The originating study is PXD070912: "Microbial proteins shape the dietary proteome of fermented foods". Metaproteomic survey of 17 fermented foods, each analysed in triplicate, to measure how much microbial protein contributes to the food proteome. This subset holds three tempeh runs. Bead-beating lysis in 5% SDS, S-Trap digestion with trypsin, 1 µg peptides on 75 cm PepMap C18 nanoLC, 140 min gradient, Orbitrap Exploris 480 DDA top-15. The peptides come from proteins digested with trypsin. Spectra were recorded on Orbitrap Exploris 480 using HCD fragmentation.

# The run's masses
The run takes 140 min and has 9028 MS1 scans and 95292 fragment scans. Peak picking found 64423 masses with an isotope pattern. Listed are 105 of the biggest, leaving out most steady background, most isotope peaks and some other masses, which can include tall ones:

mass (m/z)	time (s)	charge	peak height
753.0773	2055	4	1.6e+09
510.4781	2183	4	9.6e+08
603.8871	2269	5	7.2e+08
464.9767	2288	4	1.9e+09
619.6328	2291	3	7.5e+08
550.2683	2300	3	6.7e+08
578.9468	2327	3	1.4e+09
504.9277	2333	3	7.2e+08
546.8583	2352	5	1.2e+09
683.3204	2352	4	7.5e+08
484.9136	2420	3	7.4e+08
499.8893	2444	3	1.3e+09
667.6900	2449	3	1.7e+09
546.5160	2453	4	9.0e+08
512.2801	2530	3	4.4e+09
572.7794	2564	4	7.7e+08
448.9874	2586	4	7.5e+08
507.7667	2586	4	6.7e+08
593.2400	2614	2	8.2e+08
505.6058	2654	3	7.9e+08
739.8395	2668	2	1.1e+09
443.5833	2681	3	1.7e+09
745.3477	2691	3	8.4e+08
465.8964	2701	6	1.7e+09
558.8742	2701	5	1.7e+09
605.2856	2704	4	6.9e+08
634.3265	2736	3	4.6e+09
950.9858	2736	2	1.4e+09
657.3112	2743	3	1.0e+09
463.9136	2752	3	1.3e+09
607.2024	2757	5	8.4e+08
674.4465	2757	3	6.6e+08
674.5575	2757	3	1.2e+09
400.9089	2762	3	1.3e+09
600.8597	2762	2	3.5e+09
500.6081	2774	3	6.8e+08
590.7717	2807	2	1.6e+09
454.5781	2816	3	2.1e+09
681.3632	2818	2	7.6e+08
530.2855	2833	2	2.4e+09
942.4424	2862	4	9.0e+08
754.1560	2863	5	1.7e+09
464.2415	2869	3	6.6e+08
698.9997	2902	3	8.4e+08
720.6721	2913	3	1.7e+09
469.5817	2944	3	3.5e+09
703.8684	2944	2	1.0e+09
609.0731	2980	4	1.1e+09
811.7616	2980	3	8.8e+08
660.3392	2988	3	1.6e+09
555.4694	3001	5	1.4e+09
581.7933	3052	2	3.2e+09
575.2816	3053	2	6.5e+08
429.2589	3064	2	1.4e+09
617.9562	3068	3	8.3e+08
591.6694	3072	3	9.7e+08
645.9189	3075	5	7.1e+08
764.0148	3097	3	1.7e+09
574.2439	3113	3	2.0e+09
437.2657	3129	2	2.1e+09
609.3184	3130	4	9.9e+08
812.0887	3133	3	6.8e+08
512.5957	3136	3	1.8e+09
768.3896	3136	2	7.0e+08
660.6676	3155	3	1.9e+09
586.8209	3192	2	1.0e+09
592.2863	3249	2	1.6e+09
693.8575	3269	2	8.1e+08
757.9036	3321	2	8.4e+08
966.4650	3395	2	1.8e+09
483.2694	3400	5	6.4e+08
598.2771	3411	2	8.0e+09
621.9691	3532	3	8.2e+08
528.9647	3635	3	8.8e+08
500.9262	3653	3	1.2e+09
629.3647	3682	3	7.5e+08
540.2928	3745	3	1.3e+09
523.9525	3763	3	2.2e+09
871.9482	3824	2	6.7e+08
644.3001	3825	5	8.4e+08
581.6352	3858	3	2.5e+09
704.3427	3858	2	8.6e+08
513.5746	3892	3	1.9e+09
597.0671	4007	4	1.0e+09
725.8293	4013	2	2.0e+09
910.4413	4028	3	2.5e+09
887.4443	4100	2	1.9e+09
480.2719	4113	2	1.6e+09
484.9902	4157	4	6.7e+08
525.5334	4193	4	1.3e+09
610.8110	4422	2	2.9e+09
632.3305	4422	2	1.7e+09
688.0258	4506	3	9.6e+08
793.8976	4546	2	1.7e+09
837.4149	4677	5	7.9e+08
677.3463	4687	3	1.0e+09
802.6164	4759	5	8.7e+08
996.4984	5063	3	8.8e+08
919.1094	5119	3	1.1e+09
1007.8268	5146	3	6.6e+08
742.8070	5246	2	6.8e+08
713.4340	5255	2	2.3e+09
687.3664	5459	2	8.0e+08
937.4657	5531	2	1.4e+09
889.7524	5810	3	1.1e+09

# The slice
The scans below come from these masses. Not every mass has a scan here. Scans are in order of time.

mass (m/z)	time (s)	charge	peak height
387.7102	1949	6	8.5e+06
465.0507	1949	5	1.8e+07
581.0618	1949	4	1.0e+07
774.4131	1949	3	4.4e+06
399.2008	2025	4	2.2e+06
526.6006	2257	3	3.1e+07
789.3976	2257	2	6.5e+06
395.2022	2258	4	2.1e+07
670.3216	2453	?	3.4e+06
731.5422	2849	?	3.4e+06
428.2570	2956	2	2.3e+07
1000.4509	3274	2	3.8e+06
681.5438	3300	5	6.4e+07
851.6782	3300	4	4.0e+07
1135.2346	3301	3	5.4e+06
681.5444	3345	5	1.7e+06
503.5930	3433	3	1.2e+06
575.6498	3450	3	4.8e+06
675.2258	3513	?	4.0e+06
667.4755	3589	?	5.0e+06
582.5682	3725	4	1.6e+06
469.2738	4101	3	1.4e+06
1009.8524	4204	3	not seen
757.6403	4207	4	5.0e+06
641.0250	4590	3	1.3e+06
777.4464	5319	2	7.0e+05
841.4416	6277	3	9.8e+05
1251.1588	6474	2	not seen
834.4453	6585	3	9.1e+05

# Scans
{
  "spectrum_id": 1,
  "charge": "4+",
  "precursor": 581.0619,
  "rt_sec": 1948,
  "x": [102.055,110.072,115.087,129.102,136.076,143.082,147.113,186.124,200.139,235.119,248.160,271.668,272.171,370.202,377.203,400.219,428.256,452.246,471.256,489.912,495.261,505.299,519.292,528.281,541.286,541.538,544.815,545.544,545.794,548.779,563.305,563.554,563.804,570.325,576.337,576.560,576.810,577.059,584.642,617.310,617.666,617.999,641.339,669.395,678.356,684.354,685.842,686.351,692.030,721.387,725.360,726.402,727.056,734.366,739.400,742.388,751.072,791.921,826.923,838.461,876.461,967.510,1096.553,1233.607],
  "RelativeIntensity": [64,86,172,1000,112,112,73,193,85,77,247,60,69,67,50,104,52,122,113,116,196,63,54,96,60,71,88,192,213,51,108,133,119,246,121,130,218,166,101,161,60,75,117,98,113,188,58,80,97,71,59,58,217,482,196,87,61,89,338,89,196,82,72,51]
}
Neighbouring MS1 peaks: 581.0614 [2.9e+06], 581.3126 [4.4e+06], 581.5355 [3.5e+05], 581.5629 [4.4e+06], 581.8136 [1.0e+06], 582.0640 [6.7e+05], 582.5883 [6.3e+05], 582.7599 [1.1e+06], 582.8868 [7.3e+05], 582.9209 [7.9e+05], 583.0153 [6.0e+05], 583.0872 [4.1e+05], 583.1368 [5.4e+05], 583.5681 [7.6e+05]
Annotated peaks:
m/z 147.11: y1 +K
m/z 248.16: y2 +T
m/z 377.20: y3 +E
m/z 505.30: y4 +K
m/z 576.34: y5 +A
m/z 739.40: y6 +Y
m/z 370.20: y6^2
m/z 838.46: y7 +V
m/z 967.51: y8 +E
m/z 1096.55: y9 +E
m/z 548.78: y9^2
m/z 1233.61: y10 +H
m/z 617.31: y10^2
m/z 685.84: y11^2 +H
m/z 734.37: y12^2 +P
m/z 489.91: y12^3
m/z 826.92: y14^2 +GK
m/z 876.46: y15^2 +V
m/z 584.64: y15^3
m/z 617.67: y16^3 +V
m/z 641.34: y17^3 +A
m/z 684.35: y18^3 +E
m/z 727.06: y19^3 +K
m/z 545.54: y19^4
m/z 563.31: y20^4 +A
m/z 143.08: b2 +AA
m/z 400.22: b4 +KE
m/z 471.26: b5 +A
m/z 570.33: b6 +V
m/z 669.40: b7 +V
m/z 544.82: b11^2
m/z 452.25: b13^3 +HE
m/z 742.39: b14^2 +E
m/z 495.26: b14^3
m/z 791.92: b15^2 +V
m/z 528.28: b15^3
m/z 692.03: b19^3
m/z 129.10: y1-18
m/z 721.39: y6-18
m/z 725.36: y12-18^2
m/z 115.09: a2
m/z 576.56: precursor-18^4
m/z 576.81: precursor-17^4
m/z 186.12: internal GK
m/z 200.14: internal AK
m/z 235.12: internal PH
m/z 102.06: immonium E
m/z 110.07: immonium H
m/z 136.08: immonium Y
m/z 545.79: y19^4+i
m/z 563.55: y20^4+i
m/z 563.80: y20^4+2i
m/z 577.06: precursor-17^4+i
m/z 618.00: y16^3+i
Proposed peptide: AAKEAVVGKPHHEEVYAKETK (99%)

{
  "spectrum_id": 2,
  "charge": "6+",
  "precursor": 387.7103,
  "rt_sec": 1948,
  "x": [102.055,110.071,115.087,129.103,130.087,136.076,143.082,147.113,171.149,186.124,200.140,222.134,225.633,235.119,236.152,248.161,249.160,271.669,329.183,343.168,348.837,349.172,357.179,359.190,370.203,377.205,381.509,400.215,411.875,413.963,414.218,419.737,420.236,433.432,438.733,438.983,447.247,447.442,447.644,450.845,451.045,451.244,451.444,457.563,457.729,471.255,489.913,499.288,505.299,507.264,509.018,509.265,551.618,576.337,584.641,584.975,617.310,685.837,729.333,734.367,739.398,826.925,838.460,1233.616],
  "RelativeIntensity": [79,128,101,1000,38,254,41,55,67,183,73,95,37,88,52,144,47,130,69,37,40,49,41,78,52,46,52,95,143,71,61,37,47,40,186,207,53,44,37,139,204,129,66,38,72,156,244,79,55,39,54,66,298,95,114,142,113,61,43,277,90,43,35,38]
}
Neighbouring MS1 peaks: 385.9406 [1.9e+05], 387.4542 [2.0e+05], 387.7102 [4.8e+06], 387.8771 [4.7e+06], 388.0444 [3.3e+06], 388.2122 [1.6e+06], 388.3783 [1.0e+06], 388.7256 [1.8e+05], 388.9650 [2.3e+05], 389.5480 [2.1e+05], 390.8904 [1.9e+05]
The same neutral mass as scan 1, at another charge and at about the same time. The peaks in common include that scan's y7, y10, y10^2, y11^2, y12^2, y12^3, y14^2 and y15^3.
Annotated peaks:
m/z 147.11: y1 +K
m/z 248.16: y2 +T
m/z 377.21: y3 +E
m/z 505.30: y4 +K
m/z 576.34: y5 +A
m/z 739.40: y6 +Y
m/z 370.20: y6^2
m/z 838.46: y7 +V
m/z 419.74: y7^2
m/z 1233.62: y10 +HEE
m/z 617.31: y10^2
m/z 411.88: y10^3
m/z 685.84: y11^2 +H
m/z 457.56: y11^3
m/z 734.37: y12^2 +P
m/z 489.91: y12^3
m/z 826.93: y14^2 +GK
m/z 551.62: y14^3
m/z 584.64: y15^3 +V
m/z 143.08: b2 +AA
m/z 400.22: b4 +KE
m/z 471.26: b5 +A
m/z 129.10: y1-18
m/z 130.09: y1-17
m/z 359.19: y3-18
m/z 115.09: a2
m/z 186.12: internal GK
m/z 200.14: internal AK
m/z 235.12: internal PH
m/z 329.18: internal AKE
m/z 420.24: internal GKPH
m/z 729.33: internal PHHEEV
m/z 102.06: immonium E
m/z 110.07: immonium H
m/z 136.08: immonium Y
m/z 584.98: y15^3+i
Proposed peptide: AAKEAVVGKPHHEEVYAKETK (99%)

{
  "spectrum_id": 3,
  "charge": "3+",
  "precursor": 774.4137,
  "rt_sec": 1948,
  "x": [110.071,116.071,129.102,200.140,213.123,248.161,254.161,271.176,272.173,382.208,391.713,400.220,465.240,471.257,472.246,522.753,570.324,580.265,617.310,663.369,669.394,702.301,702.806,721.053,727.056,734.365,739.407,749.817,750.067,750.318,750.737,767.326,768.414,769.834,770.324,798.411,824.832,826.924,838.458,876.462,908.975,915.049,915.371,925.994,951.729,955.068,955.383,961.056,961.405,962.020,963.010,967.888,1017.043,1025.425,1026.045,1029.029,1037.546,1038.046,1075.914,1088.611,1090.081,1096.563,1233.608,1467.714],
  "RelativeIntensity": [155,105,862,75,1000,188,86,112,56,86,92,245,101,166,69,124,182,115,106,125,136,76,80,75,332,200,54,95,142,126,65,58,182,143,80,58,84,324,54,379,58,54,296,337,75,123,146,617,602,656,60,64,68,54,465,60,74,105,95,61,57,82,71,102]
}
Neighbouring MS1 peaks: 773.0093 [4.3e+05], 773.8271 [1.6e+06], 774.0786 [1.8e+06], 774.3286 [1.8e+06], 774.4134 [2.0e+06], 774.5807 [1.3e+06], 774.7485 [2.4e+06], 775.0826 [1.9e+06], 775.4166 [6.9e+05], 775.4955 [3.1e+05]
The same neutral mass as scan 1, in a different charge state and at about the same time. The peaks in common include that scan's y7, y9, y10, y10^2, y12^2, y14^2, y15^2 and y19^3.
Annotated peaks:
m/z 248.16: y2 +TK
m/z 739.41: y6
m/z 838.46: y7 +V
m/z 1096.56: y9 +EE
m/z 1233.61: y10 +H
m/z 617.31: y10^2
m/z 1467.71: y12 +PH
m/z 734.37: y12^2
m/z 798.41: y13^2 +K
m/z 826.92: y14^2 +G
m/z 876.46: y15^2 +V
m/z 925.99: y16^2 +V
m/z 1026.05: y18^2 +EA
m/z 1090.08: y19^2 +K
m/z 727.06: y19^3
m/z 750.74: y20^3 +A
m/z 271.18: b3 +AAK
m/z 400.22: b4 +E
m/z 471.26: b5 +A
m/z 570.32: b6 +V
m/z 669.39: b7 +V
m/z 1088.61: b11
m/z 908.98: b17^2
m/z 1037.55: b19^2 +KE
m/z 129.10: y1-18
m/z 116.07: y2-17^2
m/z 1017.04: y18-18^2
m/z 382.21: b4-18
m/z 1029.03: b19-17^2
m/z 768.41: precursor-18^3
m/z 110.07: immonium H
m/z 1038.05: b19^2+i
Proposed peptide: AAKEAVVGKPHHEEVYAKETK (99%)

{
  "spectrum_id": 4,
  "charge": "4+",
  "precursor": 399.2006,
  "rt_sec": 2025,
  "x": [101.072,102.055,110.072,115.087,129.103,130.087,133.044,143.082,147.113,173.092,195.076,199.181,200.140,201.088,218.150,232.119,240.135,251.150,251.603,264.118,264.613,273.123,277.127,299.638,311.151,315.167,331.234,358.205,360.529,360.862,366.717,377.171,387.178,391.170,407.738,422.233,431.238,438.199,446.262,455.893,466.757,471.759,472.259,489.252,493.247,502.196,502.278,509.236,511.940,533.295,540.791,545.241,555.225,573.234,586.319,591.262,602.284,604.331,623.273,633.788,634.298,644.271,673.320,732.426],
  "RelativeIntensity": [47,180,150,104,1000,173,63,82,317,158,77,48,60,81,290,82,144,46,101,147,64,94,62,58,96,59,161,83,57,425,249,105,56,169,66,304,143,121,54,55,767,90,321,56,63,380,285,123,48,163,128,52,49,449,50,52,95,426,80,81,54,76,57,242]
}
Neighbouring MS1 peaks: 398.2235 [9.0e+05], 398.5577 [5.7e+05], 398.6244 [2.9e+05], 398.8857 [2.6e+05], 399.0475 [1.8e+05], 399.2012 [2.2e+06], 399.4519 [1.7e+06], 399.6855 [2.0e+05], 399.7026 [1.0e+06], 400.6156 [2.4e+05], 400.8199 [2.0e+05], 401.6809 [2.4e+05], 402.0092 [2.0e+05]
Annotated peaks:
m/z 147.11: y1 +K
m/z 218.15: y2 +A
m/z 331.23: y3 +I
m/z 446.26: y4 +D
m/z 533.30: y5 +S
m/z 604.33: y6 +A
m/z 732.43: y7 +K
m/z 366.72: y7^2
m/z 431.24: y8^2 +E
m/z 466.76: y9^2 +A
m/z 502.28: y10^2 +A
m/z 129.10: y1-18
m/z 130.09: y1-17
m/z 200.14: y2-18
m/z 586.32: y6-18
m/z 358.21: y7-17^2
m/z 422.23: y8-18^2
m/z 502.20: b4-18
m/z 251.60: b4-18^2
m/z 573.23: b5-18
m/z 644.27: b6-18
m/z 623.27: b12-18^2
m/z 102.06: a1
m/z 115.09: internal AA-28
m/z 143.08: internal AA
m/z 173.09: internal AE-28
m/z 201.09: internal AE
m/z 315.17: internal KDA
Proposed peptide: EM(ox)KDAAAEKASDIAK (99%)

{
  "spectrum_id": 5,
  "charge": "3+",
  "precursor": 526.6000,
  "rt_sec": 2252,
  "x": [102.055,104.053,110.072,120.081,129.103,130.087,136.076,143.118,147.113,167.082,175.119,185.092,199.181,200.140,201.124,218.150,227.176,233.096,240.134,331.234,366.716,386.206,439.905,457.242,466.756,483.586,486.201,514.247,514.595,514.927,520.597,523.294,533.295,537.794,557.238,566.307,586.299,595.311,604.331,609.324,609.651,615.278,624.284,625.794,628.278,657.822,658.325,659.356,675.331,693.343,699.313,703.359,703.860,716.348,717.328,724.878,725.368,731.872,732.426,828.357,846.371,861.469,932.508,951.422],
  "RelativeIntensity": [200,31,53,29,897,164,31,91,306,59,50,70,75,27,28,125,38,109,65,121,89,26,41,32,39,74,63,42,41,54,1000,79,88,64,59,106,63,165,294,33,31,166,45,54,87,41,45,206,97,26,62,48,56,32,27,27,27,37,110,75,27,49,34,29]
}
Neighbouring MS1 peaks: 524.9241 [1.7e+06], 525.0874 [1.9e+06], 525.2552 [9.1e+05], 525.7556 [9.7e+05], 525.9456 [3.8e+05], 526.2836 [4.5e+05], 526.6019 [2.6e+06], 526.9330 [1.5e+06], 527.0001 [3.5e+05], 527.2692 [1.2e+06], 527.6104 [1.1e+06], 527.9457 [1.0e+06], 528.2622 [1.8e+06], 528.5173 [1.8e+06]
Compared with scan 4, this peptide measures about 16.00 Da lighter. Shared peaks include scan 4's y1, y2, y3, y5, y6, y7, y7^2 and y9^2.
Annotated peaks:
m/z 147.11: y1 +K
m/z 218.15: y2 +A
m/z 331.23: y3 +I
m/z 533.30: y5 +SD
m/z 604.33: y6 +A
m/z 732.43: y7 +K
m/z 366.72: y7^2
m/z 861.47: y8 +E
m/z 932.51: y9 +A
m/z 466.76: y9^2
m/z 537.79: y11^2 +AA
m/z 595.31: y12^2 +D
m/z 659.36: y13^2 +K
m/z 439.91: y13^3
m/z 724.88: y14^2 +M
m/z 483.59: y14^3
m/z 717.33: b7
m/z 846.37: b8 +E
m/z 624.28: b12^2
m/z 716.35: b14^2 +IA
m/z 129.10: y1-18
m/z 130.09: y1-17
m/z 200.14: y2-18
m/z 201.12: y2-17
m/z 586.30: y12-18^2
m/z 486.20: b4-18
m/z 557.24: b5-18
m/z 628.28: b6-18
m/z 699.31: b7-18
m/z 828.36: b8-18
m/z 514.25: b10-18^2
m/z 615.28: b12-18^2
m/z 102.06: a1
m/z 233.10: a2
m/z 520.60: precursor-18^3
m/z 386.21: internal KDAA
m/z 104.05: immonium M
Proposed peptide: EMKDAAAEKASDIAK (99%)

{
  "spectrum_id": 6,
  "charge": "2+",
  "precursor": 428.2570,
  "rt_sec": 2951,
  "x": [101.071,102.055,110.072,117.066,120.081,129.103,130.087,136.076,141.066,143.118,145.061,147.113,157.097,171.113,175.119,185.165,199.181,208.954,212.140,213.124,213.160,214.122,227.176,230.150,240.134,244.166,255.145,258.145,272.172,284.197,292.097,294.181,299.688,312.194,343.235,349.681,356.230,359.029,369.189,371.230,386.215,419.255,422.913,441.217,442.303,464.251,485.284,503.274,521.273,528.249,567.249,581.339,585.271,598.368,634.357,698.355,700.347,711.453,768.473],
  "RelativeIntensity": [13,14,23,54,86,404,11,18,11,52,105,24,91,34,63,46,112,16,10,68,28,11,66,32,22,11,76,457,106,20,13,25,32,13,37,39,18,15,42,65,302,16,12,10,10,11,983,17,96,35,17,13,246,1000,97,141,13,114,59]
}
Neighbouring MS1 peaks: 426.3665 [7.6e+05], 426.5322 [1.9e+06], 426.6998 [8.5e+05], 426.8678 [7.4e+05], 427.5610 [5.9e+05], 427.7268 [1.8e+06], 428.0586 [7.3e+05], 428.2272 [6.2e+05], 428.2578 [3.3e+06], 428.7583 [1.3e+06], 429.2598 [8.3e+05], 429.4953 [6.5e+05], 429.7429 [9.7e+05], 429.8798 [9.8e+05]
Annotated peaks:
m/z 175.12: y1 +R
m/z 272.17: y2 +P
m/z 386.22: y3 +N
m/z 485.28: y4 +V
m/z 598.37: y5 +L
m/z 299.69: y5^2
m/z 711.45: y6 +L
m/z 356.23: y6^2
m/z 768.47: y7 +G
m/z 145.06: b2 +SG
m/z 258.15: b3 +L
m/z 371.23: b4 +L
m/z 255.15: y2-17
m/z 369.19: y3-17
m/z 581.34: y5-17
m/z 240.13: b3-18
m/z 117.07: a2
m/z 230.15: a3
m/z 343.24: a4
m/z 419.26: precursor-18^2
m/z 143.12: internal GL-28
m/z 171.11: internal GL
m/z 185.17: internal LV-28
m/z 199.18: internal LL-28
m/z 213.16: internal LV
m/z 227.18: internal LL
m/z 284.20: internal GLL
Proposed peptide: SGLLVNPR (98%)

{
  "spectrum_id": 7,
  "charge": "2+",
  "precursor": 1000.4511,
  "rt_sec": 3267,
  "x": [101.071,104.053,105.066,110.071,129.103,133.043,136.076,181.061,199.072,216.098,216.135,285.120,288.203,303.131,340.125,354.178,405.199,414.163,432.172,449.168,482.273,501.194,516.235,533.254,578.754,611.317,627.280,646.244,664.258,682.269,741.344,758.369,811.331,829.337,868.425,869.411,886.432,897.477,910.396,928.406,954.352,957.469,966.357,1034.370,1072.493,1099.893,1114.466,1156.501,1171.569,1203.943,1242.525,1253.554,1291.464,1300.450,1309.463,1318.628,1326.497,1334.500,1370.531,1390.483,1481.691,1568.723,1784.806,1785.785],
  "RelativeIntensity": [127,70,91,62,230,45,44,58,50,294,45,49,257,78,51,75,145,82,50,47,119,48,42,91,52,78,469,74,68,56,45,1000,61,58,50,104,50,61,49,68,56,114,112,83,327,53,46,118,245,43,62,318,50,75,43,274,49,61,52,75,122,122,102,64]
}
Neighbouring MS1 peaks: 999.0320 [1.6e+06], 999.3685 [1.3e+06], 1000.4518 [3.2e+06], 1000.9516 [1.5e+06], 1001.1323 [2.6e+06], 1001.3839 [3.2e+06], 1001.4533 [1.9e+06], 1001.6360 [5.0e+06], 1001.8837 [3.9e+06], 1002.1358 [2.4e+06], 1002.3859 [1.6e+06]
Annotated peaks:
m/z 405.20: y3 +KEE
m/z 533.25: y4 +Q
m/z 758.37: y6 +PQ
m/z 886.43: y7 +Q
m/z 957.47: y8 +A
m/z 1072.49: y9 +D
m/z 1171.57: y10 +V
m/z 1318.63: y11 +F
m/z 1481.69: y12 +Y
m/z 741.34: y12^2
m/z 1568.72: y13 +S
m/z 1784.81: y15 +SE
m/z 216.10: b2 +SQ
m/z 303.13: b3 +S
m/z 432.17: b4 +E
m/z 682.27: b6 +SY
m/z 829.34: b7 +F
m/z 928.41: b8 +V
m/z 1114.47: b10 +DA
m/z 1242.53: b11 +Q
m/z 516.24: y4-17
m/z 868.43: y7-18
m/z 199.07: b2-17
m/z 285.12: b3-18
m/z 414.16: b4-18
m/z 501.19: b5-18
m/z 664.26: b6-18
m/z 811.33: b7-18
m/z 910.40: b8-18
m/z 354.18: internal QPQ
m/z 482.27: internal PQQK
m/z 611.32: internal PQQKE
m/z 101.07: immonium Q
m/z 136.08: immonium Y
Proposed peptide: SQSESYFVDAQPQQKEE (99%)

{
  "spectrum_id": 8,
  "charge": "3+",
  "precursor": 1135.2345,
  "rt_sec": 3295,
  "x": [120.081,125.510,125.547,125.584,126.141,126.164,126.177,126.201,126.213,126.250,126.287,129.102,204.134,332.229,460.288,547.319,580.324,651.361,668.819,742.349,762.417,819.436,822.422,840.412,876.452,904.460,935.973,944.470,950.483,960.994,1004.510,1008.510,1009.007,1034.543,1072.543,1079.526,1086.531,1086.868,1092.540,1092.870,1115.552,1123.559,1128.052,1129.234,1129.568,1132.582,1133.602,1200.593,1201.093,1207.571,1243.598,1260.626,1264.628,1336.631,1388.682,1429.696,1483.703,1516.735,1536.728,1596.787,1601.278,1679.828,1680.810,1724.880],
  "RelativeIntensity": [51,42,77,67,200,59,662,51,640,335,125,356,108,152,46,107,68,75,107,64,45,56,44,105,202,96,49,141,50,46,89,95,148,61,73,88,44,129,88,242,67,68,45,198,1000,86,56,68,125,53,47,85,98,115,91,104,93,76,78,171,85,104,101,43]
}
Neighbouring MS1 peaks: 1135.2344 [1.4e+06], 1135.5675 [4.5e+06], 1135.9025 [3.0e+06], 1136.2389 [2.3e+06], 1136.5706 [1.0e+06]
Annotated peaks:
m/z 204.13: y2 +GK
m/z 332.23: y3 +K
m/z 460.29: y4 +Q
m/z 547.32: y5 +S
m/z 762.42: y7 +SQ
m/z 819.44: y8 +G
m/z 876.45: y9 +G
m/z 1004.51: y10 +Q
m/z 1132.58: y11 +Q
m/z 1260.63: y12 +Q
m/z 1388.68: y13 +Q
m/z 1516.74: y14 +Q
m/z 1679.83: y15 +Y
m/z 840.41: y15^2
m/z 904.46: y16^2 +K
m/z 960.99: y17^2 +L
m/z 1034.54: y18^2 +F
m/z 580.32: b4
m/z 651.36: b5 +A
m/z 822.42: b7 +GN
m/z 950.48: b8 +Q
m/z 1079.53: b9 +E
m/z 1207.57: b10 +Q
m/z 1336.63: b11 +E
m/z 668.82: b11^2
m/z 1483.70: b12 +F
m/z 742.35: b12^2
m/z 1596.79: b13 +L
m/z 1724.88: b14 +K
m/z 944.47: b15^2 +Y
m/z 1008.51: b16^2 +Q
m/z 1072.54: b17^2 +Q
m/z 1200.59: b19^2 +QQ
m/z 1264.63: b20^2 +Q
m/z 1536.73: b26^2
m/z 129.10: y1-18
m/z 1115.55: y11-17
m/z 1243.60: y12-17
m/z 935.97: b15-17^2
m/z 1128.05: b18-17^2
m/z 1129.23: precursor-18^3
m/z 1129.57: precursor-17^3
m/z 120.08: immonium F
m/z 1009.01: b16^2+i
m/z 1201.09: b19^2+i
Proposed peptide: RFYLAGNQEQEFLKYQQQQQGGSQSQKGK (99%)

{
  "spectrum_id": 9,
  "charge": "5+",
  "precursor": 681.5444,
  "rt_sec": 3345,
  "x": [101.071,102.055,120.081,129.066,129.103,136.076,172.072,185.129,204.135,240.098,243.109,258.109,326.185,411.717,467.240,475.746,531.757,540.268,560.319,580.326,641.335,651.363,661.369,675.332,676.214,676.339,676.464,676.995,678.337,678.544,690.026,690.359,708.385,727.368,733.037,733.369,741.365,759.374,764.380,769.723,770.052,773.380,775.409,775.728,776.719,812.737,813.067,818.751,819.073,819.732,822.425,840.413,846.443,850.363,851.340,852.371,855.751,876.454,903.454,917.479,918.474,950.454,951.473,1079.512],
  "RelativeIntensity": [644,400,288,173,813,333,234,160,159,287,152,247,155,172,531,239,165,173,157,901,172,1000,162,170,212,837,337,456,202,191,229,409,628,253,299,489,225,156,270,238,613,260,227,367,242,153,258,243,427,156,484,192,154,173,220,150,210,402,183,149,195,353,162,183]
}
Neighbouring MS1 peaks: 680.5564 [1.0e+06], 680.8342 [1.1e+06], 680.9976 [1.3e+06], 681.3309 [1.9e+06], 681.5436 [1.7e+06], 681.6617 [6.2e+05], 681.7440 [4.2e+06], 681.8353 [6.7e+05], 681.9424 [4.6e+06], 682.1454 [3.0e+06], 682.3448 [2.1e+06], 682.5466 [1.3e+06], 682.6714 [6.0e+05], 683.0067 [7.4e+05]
The same neutral mass as scan 8, at another charge. Recurring here: scan 8's b4, b5, b7, y2, y9 and y15^2.
Annotated peaks:
m/z 204.14: y2 +GK
m/z 876.45: y9
m/z 840.41: y15^2
m/z 690.03: y18^3 +FLK
m/z 733.04: y19^3 +E
m/z 775.73: y20^3 +Q
m/z 467.24: b3 +RFY
m/z 580.33: b4 +L
m/z 651.36: b5 +A
m/z 326.19: b5^2
m/z 708.39: b6 +G
m/z 822.43: b7 +N
m/z 411.72: b7^2
m/z 475.75: b8^2 +Q
m/z 540.27: b9^2 +E
m/z 129.10: y1-18
m/z 531.76: b9-17^2
m/z 243.11: internal AGN
m/z 101.07: immonium Q
m/z 102.06: immonium E
m/z 120.08: immonium F
m/z 136.08: immonium Y
m/z 690.36: y18^3+i
m/z 733.37: y19^3+i
Proposed peptide: RFYLAGNQEQEFLKYQQQQQGGSQSQKGK (90%)

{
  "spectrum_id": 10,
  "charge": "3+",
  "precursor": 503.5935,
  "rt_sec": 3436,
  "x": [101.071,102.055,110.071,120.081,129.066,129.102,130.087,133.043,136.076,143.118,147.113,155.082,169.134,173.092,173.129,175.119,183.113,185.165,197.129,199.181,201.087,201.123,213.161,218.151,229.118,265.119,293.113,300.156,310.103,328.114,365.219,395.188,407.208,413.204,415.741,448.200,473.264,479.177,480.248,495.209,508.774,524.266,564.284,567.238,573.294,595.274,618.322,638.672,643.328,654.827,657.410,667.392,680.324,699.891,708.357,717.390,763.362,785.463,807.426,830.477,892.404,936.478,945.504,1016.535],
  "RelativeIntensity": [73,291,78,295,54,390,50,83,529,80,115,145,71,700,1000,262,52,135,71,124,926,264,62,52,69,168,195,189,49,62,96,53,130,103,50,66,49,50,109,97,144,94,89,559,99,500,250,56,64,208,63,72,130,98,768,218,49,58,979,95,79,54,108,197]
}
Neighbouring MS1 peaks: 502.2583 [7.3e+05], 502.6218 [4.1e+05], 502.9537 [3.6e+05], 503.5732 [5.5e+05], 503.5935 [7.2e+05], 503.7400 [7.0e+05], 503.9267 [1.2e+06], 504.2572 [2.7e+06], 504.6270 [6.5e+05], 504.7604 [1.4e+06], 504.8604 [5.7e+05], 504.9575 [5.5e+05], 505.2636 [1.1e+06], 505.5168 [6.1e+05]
Annotated peaks:
m/z 147.11: y1 +K
m/z 830.48: y7
m/z 415.74: y7^2
m/z 1016.54: y8 +W
m/z 508.77: y8^2
m/z 573.29: y9^2 +E
m/z 654.83: y10^2 +Y
m/z 201.12: b2 +TV
m/z 129.10: y1-18
m/z 130.09: y1-17
m/z 564.28: y9-18^2
m/z 183.11: b2-18
m/z 173.13: a2
m/z 102.06: immonium E
m/z 136.08: immonium Y
Proposed peptide: TVYEWELLNDVK (60%) or other (40%)

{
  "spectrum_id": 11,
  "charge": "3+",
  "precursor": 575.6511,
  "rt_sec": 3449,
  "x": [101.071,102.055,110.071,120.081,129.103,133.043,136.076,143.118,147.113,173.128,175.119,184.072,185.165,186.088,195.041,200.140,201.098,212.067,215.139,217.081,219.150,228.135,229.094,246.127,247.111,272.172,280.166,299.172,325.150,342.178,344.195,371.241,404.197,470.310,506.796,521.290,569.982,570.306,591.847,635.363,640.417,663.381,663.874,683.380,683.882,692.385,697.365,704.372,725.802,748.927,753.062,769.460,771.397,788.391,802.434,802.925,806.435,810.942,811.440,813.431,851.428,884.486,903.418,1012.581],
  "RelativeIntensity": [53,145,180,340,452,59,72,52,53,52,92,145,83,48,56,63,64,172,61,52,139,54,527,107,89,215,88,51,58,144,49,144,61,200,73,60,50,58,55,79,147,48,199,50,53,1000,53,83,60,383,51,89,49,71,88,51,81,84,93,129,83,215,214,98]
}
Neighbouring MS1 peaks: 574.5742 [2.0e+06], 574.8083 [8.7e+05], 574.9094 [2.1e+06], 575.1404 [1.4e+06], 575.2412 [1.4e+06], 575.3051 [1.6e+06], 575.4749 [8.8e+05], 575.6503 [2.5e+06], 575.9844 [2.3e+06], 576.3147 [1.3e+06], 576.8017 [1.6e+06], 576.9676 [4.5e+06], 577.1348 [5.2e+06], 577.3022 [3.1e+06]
Annotated peaks:
m/z 175.12: y1 +R
m/z 272.17: y2 +P
m/z 371.24: y3 +V
m/z 470.31: y4 +V
m/z 640.42: y6 +GL
m/z 769.46: y7 +E
m/z 884.49: y8 +D
m/z 1012.58: y9 +K
m/z 506.80: y9^2
m/z 591.85: y11^2 +GL
m/z 635.36: y12^2 +S
m/z 663.87: y13^2 +G
m/z 692.39: y14^2 +G
m/z 748.93: y15^2 +L
m/z 229.09: b2 +NN
m/z 342.18: b3 +L
m/z 683.38: y14-18^2
m/z 212.07: b2-17
m/z 325.15: b3-17
m/z 201.10: a2
m/z 200.14: internal NL-28
m/z 228.14: internal NL
m/z 102.06: immonium E
m/z 683.88: y14-18^2+i
Proposed peptide: NNLGGSGLKDEGLVVPR (99%)

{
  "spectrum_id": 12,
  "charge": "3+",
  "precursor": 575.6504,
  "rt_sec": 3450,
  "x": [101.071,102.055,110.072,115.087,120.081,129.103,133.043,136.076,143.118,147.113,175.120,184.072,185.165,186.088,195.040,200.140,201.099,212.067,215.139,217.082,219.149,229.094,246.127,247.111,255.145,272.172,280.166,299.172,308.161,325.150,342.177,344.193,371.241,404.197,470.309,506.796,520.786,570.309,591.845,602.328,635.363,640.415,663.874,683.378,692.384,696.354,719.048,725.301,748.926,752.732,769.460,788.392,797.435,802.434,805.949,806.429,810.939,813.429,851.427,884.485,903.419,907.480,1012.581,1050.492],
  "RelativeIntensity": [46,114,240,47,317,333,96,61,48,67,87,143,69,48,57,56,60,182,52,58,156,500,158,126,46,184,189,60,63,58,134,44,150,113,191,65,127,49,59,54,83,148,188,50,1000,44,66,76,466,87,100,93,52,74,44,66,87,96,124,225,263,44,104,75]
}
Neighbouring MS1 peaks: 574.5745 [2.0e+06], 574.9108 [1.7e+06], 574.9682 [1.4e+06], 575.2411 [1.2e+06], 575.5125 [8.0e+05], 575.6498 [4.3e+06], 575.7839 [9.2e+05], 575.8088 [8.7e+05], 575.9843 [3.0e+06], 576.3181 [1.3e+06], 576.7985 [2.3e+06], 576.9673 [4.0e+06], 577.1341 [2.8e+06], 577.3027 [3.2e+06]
The same precursor as scan 11 and at about the same time. The peaks in common include that scan's y8, y9, y9^2, y11^2, y12^2, y13^2, y14^2 and y15^2.
Annotated peaks:
m/z 175.12: y1 +R
m/z 272.17: y2 +P
m/z 371.24: y3 +V
m/z 470.31: y4 +V
m/z 640.42: y6 +GL
m/z 769.46: y7 +E
m/z 884.49: y8 +D
m/z 1012.58: y9 +K
m/z 506.80: y9^2
m/z 591.85: y11^2 +GL
m/z 635.36: y12^2 +S
m/z 663.87: y13^2 +G
m/z 692.38: y14^2 +G
m/z 748.93: y15^2 +L
m/z 805.95: y16^2 +N
m/z 229.09: b2 +NN
m/z 342.18: b3 +L
m/z 255.15: y2-17
m/z 683.38: y14-18^2
m/z 797.44: y16-17^2
m/z 212.07: b2-17
m/z 325.15: b3-17
m/z 201.10: a2
m/z 102.06: immonium E
Proposed peptide: NNLGGSGLKDEGLVVPR (99%)

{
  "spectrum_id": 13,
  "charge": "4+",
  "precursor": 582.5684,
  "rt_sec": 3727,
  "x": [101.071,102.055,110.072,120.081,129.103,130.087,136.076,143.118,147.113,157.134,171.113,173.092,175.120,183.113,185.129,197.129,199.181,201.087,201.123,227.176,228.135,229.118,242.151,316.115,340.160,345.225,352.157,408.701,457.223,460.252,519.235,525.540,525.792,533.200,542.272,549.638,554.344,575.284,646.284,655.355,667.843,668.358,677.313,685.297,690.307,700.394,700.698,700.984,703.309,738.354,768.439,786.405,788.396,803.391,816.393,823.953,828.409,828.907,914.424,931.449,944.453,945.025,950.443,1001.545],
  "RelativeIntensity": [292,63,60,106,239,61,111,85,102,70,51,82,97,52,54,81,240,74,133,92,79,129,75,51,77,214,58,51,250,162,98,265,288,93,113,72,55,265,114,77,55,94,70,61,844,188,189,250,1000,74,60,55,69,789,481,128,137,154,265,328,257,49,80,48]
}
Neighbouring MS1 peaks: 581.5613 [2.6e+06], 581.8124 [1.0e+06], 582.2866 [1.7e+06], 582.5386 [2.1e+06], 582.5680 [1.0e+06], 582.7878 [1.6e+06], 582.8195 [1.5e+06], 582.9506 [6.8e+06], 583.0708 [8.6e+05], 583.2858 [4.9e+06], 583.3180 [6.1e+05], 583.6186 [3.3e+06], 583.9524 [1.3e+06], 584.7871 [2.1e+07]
Annotated peaks:
m/z 175.12: y1 +R
m/z 542.27: y4 +HET
m/z 655.36: y5 +L
m/z 768.44: y6 +I
m/z 823.95: y15^2
m/z 549.64: y15^3
m/z 1001.55: y18^2 +NQI
m/z 700.39: y19^3 +P
m/z 525.54: y19^4
m/z 229.12: b2 +ID
m/z 201.12: a2
m/z 101.07: immonium Q
m/z 102.06: immonium E
m/z 110.07: immonium H
m/z 525.79: y19^4+i
Proposed peptide: IDPNQIPRPTPGSSVILHETR (90%)

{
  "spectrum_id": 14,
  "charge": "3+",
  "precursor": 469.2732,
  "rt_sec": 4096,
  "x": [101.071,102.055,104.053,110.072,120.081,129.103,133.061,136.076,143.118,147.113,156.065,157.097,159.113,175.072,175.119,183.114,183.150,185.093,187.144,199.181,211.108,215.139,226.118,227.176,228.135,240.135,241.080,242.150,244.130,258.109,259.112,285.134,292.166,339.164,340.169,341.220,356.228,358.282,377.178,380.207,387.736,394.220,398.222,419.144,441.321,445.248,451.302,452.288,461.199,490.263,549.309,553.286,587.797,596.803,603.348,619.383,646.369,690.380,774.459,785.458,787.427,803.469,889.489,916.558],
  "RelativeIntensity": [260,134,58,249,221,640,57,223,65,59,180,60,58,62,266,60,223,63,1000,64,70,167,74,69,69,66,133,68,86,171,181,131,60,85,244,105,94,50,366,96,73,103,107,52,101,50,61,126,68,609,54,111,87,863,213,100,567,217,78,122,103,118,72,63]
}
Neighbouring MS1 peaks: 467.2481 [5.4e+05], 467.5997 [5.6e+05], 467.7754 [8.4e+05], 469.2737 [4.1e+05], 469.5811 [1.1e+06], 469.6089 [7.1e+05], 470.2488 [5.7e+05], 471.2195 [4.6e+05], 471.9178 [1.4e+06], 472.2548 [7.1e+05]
Annotated peaks:
m/z 175.12: y1 +R
m/z 377.18: y3 +SD
m/z 490.26: y4 +L
m/z 603.35: y5 +I
m/z 690.38: y6 +S
m/z 787.43: y7 +P
m/z 394.22: y7^2
m/z 292.17: b2 +YK
m/z 619.38: b5 +LIT
m/z 803.47: b7 +PS
m/z 916.56: b8 +I
m/z 785.46: b7-18
m/z 136.08: immonium Y
Proposed peptide: YKLITPSILSDR (99%)

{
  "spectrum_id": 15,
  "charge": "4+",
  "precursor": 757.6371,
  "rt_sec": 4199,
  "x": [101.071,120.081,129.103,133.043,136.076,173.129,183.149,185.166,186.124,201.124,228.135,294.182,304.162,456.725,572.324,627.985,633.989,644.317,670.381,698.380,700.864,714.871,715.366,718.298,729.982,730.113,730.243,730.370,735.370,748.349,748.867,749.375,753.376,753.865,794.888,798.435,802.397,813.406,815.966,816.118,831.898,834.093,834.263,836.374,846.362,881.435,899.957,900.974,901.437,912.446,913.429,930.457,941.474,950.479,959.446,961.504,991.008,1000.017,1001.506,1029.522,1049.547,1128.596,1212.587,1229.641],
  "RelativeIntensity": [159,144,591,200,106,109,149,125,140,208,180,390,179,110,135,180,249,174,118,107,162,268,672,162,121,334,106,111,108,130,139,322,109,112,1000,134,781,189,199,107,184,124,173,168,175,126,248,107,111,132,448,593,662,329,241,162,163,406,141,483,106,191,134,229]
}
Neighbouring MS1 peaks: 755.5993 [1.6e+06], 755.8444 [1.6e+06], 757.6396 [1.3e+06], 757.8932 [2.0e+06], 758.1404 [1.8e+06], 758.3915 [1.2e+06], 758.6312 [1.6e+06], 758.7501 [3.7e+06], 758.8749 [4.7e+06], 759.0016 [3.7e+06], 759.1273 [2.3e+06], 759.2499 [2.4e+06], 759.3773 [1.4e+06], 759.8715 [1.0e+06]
Annotated peaks:
m/z 715.37: y6
m/z 802.40: y7 +S
m/z 930.46: y8 +Q
m/z 1029.52: y9 +V
m/z 1128.60: y10 +V
m/z 1229.64: y11 +T
m/z 186.12: b2 +GK
m/z 698.38: b8
m/z 813.41: b9 +D
m/z 714.87: b15^2
m/z 794.89: b16^2 +C(cam)
m/z 899.96: b18^2 +PL
m/z 950.48: b19^2 +T
m/z 633.99: b19^3
m/z 1000.02: b20^2 +V
m/z 1049.55: b21^2 +V
m/z 129.10: y1-18
m/z 912.45: y8-18
m/z 913.43: y8-17
m/z 456.73: y8-18^2
m/z 941.47: b19-18^2
m/z 991.01: b20-18^2
m/z 753.38: precursor-17^4
m/z 173.13: internal TV-28
m/z 201.12: internal TV
m/z 228.14: internal VQ
m/z 101.07: immonium Q
m/z 133.04: immonium C(cam)
Proposed peptide: GKGGGIEVDSTGKEIC(cam)PLTVVQSPNELDK (90%)

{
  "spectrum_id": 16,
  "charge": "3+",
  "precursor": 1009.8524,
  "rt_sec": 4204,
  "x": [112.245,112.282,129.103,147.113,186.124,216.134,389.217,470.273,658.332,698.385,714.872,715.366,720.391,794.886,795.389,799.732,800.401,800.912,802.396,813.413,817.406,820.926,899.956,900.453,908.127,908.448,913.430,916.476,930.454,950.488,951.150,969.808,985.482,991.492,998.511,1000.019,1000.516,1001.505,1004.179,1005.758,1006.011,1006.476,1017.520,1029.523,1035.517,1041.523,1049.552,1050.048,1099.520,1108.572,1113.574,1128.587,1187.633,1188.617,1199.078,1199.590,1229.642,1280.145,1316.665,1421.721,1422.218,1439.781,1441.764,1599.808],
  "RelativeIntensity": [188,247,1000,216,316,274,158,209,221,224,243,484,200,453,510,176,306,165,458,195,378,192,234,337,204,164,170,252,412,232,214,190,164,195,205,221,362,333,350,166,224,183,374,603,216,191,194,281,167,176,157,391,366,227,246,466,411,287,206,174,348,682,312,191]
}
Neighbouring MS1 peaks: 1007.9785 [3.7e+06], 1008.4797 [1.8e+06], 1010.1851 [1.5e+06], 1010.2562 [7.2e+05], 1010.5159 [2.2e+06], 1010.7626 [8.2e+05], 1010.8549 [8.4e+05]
Same neutral mass as scan 15, at another charge and at about the same time. Recurring here: scan 15's b20^2, b21^2, y6, y7, y8, y9, y10 and y11.
Annotated peaks:
m/z 147.11: y1 +K
m/z 715.37: y6
m/z 802.40: y7 +S
m/z 930.45: y8 +Q
m/z 1029.52: y9 +V
m/z 1128.59: y10 +V
m/z 1229.64: y11 +T
m/z 1439.78: y13 +PL
m/z 720.39: y13^2
m/z 1599.81: y14 +C(cam)
m/z 800.40: y14^2
m/z 1421.72: y27^2
m/z 186.12: b2 +GK
m/z 470.27: b6
m/z 698.39: b8 +EV
m/z 813.41: b9 +D
m/z 900.45: b10 +S
m/z 1001.51: b11 +T
m/z 658.33: b14^2 +GKE
m/z 714.87: b15^2 +I
m/z 794.89: b16^2 +C(cam)
m/z 899.96: b18^2 +PL
m/z 950.49: b19^2 +T
m/z 1000.02: b20^2 +V
m/z 1049.55: b21^2 +V
m/z 1113.57: b22^2 +Q
m/z 129.10: y1-18
m/z 913.43: y8-17
m/z 991.49: b20-17^2
m/z 1004.18: precursor-17^3
m/z 795.39: b16^2+i
m/z 1000.52: b20^2+i
m/z 1050.05: b21^2+i
m/z 1422.22: y27^2+i
Proposed peptide: GKGGGIEVDSTGKEIC(cam)PLTVVQSPNELDK (99%)
Another precursor seems to contribute: SKLDSQVYGDHTSQITKEHLEPNLEGLTVDEAIQNK, 4+, precursor 1010.01. Ions: b2 216.13, y3 389.22, y7 817.41, y8 916.48, y9 1017.52, y11 1187.63, y12 1316.67

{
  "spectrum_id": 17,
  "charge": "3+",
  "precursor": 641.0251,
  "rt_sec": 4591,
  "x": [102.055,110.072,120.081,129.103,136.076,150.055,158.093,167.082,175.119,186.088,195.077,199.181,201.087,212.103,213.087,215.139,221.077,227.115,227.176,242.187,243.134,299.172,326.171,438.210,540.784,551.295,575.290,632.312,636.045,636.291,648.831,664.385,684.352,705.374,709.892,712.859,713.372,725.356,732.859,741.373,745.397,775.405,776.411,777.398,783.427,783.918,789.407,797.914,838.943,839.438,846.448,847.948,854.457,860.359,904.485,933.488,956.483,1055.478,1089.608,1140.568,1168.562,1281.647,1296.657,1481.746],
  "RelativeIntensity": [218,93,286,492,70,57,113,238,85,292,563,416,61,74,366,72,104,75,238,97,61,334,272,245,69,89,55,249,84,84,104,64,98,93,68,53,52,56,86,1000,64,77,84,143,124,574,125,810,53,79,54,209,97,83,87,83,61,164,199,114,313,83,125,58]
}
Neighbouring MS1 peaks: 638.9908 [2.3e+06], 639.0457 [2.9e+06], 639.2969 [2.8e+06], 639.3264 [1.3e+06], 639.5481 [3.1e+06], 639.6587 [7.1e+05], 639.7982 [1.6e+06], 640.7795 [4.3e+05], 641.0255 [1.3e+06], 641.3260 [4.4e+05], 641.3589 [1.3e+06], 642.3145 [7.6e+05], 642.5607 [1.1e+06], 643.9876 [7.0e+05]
Annotated peaks:
m/z 227.12: y2 +HA
m/z 438.21: y4 +PN
m/z 551.30: y5 +L
m/z 664.39: y6 +L
m/z 1089.61: y10
m/z 709.89: y13^2 +NSK
m/z 783.43: y14^2 +F
m/z 847.95: y15^2 +E
m/z 904.49: y16^2 +L
m/z 227.18: b2 +IL
m/z 838.94: y15-18^2
m/z 839.44: y15-17^2
m/z 199.18: a2
m/z 102.06: immonium E
m/z 110.07: immonium H
m/z 120.08: immonium F
Proposed peptide: ILEFNSKPNTLLLPNHA (99%)

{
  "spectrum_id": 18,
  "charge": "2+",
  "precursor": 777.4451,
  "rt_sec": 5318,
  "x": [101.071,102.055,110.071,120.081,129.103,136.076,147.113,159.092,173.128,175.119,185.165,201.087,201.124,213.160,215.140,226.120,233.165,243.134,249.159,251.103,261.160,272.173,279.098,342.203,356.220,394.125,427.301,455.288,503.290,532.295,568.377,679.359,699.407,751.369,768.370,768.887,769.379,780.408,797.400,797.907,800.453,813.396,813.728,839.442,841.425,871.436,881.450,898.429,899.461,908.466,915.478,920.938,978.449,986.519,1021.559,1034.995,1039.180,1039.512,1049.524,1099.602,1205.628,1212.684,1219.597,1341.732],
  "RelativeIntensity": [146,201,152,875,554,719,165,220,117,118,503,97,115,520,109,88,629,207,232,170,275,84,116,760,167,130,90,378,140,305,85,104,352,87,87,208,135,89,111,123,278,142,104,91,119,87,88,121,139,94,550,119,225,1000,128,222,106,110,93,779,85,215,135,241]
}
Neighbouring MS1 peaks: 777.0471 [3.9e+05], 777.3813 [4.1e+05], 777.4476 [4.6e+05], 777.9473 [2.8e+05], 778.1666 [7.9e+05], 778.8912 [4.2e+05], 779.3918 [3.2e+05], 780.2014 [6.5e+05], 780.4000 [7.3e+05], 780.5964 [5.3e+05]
Annotated peaks:
m/z 147.11: y1 +K
m/z 503.29: y5
m/z 699.41: y7 +PV
m/z 800.45: y8 +T
m/z 915.48: y9 +D
m/z 986.52: y10 +A
m/z 1099.60: y11 +L
m/z 1212.68: y12 +I
m/z 1341.73: y13 +E
m/z 213.16: b2 +VI
m/z 342.20: b3 +E
m/z 455.29: b4 +I
m/z 568.38: b5 +L
m/z 129.10: y1-18
m/z 185.17: a2
m/z 356.22: internal IEI
m/z 102.06: immonium E
Proposed peptide: VIEILADTPVGEAVK (99%)

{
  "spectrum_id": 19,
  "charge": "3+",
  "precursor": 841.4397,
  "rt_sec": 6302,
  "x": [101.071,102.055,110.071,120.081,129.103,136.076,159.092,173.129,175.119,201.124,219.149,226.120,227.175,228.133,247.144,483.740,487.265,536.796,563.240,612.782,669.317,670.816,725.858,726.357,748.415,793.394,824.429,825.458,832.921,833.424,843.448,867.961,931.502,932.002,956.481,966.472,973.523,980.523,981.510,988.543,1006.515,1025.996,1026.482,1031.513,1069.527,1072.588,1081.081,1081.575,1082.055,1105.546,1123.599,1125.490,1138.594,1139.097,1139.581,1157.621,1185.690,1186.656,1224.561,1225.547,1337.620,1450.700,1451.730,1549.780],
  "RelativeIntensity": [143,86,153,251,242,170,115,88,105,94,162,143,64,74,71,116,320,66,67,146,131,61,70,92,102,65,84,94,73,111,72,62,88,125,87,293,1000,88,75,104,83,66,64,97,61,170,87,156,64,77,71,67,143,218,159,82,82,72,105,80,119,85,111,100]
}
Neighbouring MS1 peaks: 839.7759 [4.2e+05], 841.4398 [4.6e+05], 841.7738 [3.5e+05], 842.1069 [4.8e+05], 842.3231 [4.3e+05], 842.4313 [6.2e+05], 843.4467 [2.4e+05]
Annotated peaks:
m/z 175.12: y1 +R
m/z 748.42: y7
m/z 973.52: y9 +PQ
m/z 487.27: y9^2
m/z 1072.59: y10 +V
m/z 536.80: y10^2
m/z 1185.69: y11 +I
m/z 931.50: y17^2
m/z 1081.08: y20^2 +GEL
m/z 1138.59: y21^2 +D
m/z 247.14: b2 +VF
m/z 1125.49: b10
m/z 1224.56: b11 +V
m/z 1337.62: b12 +L
m/z 1450.70: b13 +I
m/z 1549.78: b14 +V
m/z 956.48: y9-17
m/z 219.15: a2
m/z 226.12: internal PQ
m/z 227.18: internal LI
m/z 228.13: internal QV
m/z 101.07: immonium Q
m/z 102.06: immonium E
m/z 120.08: immonium F
m/z 932.00: y17^2+i
m/z 1081.58: y20^2+i
m/z 1139.10: y21^2+i
Proposed peptide: VFDGELQEGQVLIVPQNFAVAAR with a sodium ion in place of a proton (+21.982 Da); the site is not settled (40%) or other (60%)

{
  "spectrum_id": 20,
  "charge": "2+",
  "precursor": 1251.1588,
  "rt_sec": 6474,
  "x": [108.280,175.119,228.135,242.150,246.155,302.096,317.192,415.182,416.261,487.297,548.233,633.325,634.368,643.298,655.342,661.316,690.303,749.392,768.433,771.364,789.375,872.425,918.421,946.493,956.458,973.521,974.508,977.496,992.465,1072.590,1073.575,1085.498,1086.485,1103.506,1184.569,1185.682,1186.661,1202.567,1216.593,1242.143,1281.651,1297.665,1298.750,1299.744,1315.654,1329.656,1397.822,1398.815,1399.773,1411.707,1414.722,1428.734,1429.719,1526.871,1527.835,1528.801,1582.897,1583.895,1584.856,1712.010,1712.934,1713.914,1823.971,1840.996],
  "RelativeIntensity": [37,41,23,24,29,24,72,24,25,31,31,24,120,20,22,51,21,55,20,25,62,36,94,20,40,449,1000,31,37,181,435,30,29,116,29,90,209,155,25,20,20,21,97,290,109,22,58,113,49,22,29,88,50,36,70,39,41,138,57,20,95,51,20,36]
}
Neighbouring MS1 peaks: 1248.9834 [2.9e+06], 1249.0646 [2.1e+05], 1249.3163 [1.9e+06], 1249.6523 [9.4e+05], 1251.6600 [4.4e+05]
Annotated peaks:
m/z 175.12: y1 +R
m/z 246.16: y2 +A
m/z 317.19: y3 +A
m/z 416.26: y4 +V
m/z 487.30: y5 +A
m/z 634.37: y6 +F
m/z 749.39: y7 +N(deam)
m/z 974.51: y9 +PQ
m/z 1073.58: y10 +V
m/z 1186.66: y11 +I
m/z 1299.74: y12 +L
m/z 1398.82: y13 +V
m/z 1526.87: y14 +Q
m/z 1583.90: y15 +G
m/z 1712.93: y16 +E
m/z 1841.00: y17 +Q
m/z 548.23: b5
m/z 661.32: b6 +L
m/z 789.38: b7 +Q
m/z 918.42: b8 +E
m/z 1103.51: b10 +GQ
m/z 1202.57: b11 +V
m/z 1315.65: b12 +L
m/z 1428.73: b13 +I
m/z 1823.97: y17-17
m/z 771.36: b7-18
m/z 1085.50: b10-18
m/z 1086.49: b10-17
m/z 1184.57: b11-18
m/z 1411.71: b13-17
m/z 633.33: a6
m/z 1242.14: precursor-18^2
m/z 228.14: internal QV
m/z 242.15: internal LQ
m/z 302.10: internal DGE
m/z 415.18: internal DGEL
Proposed peptide: VFDGELQEGQVLIVPQN(deam)FAVAAR (95%)

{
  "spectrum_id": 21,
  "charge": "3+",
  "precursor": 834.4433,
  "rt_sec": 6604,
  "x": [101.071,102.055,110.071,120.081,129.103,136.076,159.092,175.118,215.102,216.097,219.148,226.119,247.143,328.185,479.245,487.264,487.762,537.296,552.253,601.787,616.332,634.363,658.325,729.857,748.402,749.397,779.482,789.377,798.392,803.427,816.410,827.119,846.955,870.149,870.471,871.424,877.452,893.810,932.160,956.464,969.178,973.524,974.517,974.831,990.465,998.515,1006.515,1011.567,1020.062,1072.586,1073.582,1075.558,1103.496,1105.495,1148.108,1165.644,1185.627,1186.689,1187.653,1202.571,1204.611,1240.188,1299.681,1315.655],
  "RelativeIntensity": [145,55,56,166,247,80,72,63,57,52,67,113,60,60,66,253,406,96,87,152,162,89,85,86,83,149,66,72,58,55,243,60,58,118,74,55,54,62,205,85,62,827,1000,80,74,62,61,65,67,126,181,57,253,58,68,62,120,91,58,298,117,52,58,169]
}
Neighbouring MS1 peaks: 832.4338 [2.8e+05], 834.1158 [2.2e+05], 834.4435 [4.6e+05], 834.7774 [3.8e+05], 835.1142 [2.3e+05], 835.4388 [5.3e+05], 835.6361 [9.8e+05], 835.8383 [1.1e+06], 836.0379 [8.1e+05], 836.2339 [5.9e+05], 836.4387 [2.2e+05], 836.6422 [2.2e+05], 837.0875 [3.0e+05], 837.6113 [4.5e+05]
Same neutral mass as scan 20, in a different charge state, but 2 min later. Shared peaks include scan 20's b10, b11, b12, y1, y6, y7, y9 and y10.
Annotated peaks:
m/z 175.12: y1 +R
m/z 634.36: y6
m/z 749.40: y7 +N(deam)
m/z 877.45: y8 +Q
m/z 974.52: y9 +P
m/z 487.76: y9^2
m/z 1073.58: y10 +V
m/z 537.30: y10^2
m/z 247.14: b2 +VF
m/z 789.38: b7
m/z 1103.50: b10 +EGQ
m/z 1202.57: b11 +V
m/z 1315.66: b12 +L
m/z 479.25: y9-17^2
m/z 219.15: a2
m/z 658.33: internal PQN(deam)FAV
m/z 101.07: immonium Q
m/z 102.06: immonium E
m/z 120.08: immonium F
Proposed peptide: VFDGELQEGQVLIVPQN(deam)FAVAAR (85%) or VFDGELQEGQVLIVPQ(deam)NFAVAAR (5%)
The site of the modification is ambiguous.

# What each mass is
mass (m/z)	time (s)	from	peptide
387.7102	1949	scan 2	AAKEAVVGKPHHEEVYAKETK
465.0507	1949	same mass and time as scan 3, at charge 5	AAKEAVVGKPHHEEVYAKETK
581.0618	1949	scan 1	AAKEAVVGKPHHEEVYAKETK
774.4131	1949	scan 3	AAKEAVVGKPHHEEVYAKETK
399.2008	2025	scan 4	EM(ox)KDAAAEKASDIAK
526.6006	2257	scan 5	EMKDAAAEKASDIAK
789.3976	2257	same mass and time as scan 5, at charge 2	EMKDAAAEKASDIAK
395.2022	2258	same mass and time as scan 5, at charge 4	EMKDAAAEKASDIAK
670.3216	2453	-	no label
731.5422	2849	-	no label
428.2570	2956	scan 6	SGLLVNPR
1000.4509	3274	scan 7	SQSESYFVDAQPQQKEE
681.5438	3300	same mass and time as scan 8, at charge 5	RFYLAGNQEQEFLKYQQQQQGGSQSQKGK
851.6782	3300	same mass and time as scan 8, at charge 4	RFYLAGNQEQEFLKYQQQQQGGSQSQKGK
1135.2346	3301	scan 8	RFYLAGNQEQEFLKYQQQQQGGSQSQKGK
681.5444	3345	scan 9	RFYLAGNQEQEFLKYQQQQQGGSQSQKGK
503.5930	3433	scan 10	TVYEWELLNDVK (uncertain)
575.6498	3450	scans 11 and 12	NNLGGSGLKDEGLVVPR
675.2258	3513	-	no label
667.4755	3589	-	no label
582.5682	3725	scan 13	IDPNQIPRPTPGSSVILHETR
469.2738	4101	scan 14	YKLITPSILSDR
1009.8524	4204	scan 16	GKGGGIEVDSTGKEIC(cam)PLTVVQSPNELDK
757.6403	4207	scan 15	GKGGGIEVDSTGKEIC(cam)PLTVVQSPNELDK
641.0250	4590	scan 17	ILEFNSKPNTLLLPNHA
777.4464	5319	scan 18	VIEILADTPVGEAVK
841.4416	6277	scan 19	VFDGELQEGQVLIVPQNFAVAAR and a sodium ion in place of a proton (+21.982 Da), position not fixed by the fragments (only a guess)
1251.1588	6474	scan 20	VFDGELQEGQVLIVPQN(deam)FAVAAR
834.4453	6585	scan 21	VFDGELQEGQVLIVPQN(deam)FAVAAR (site uncertain)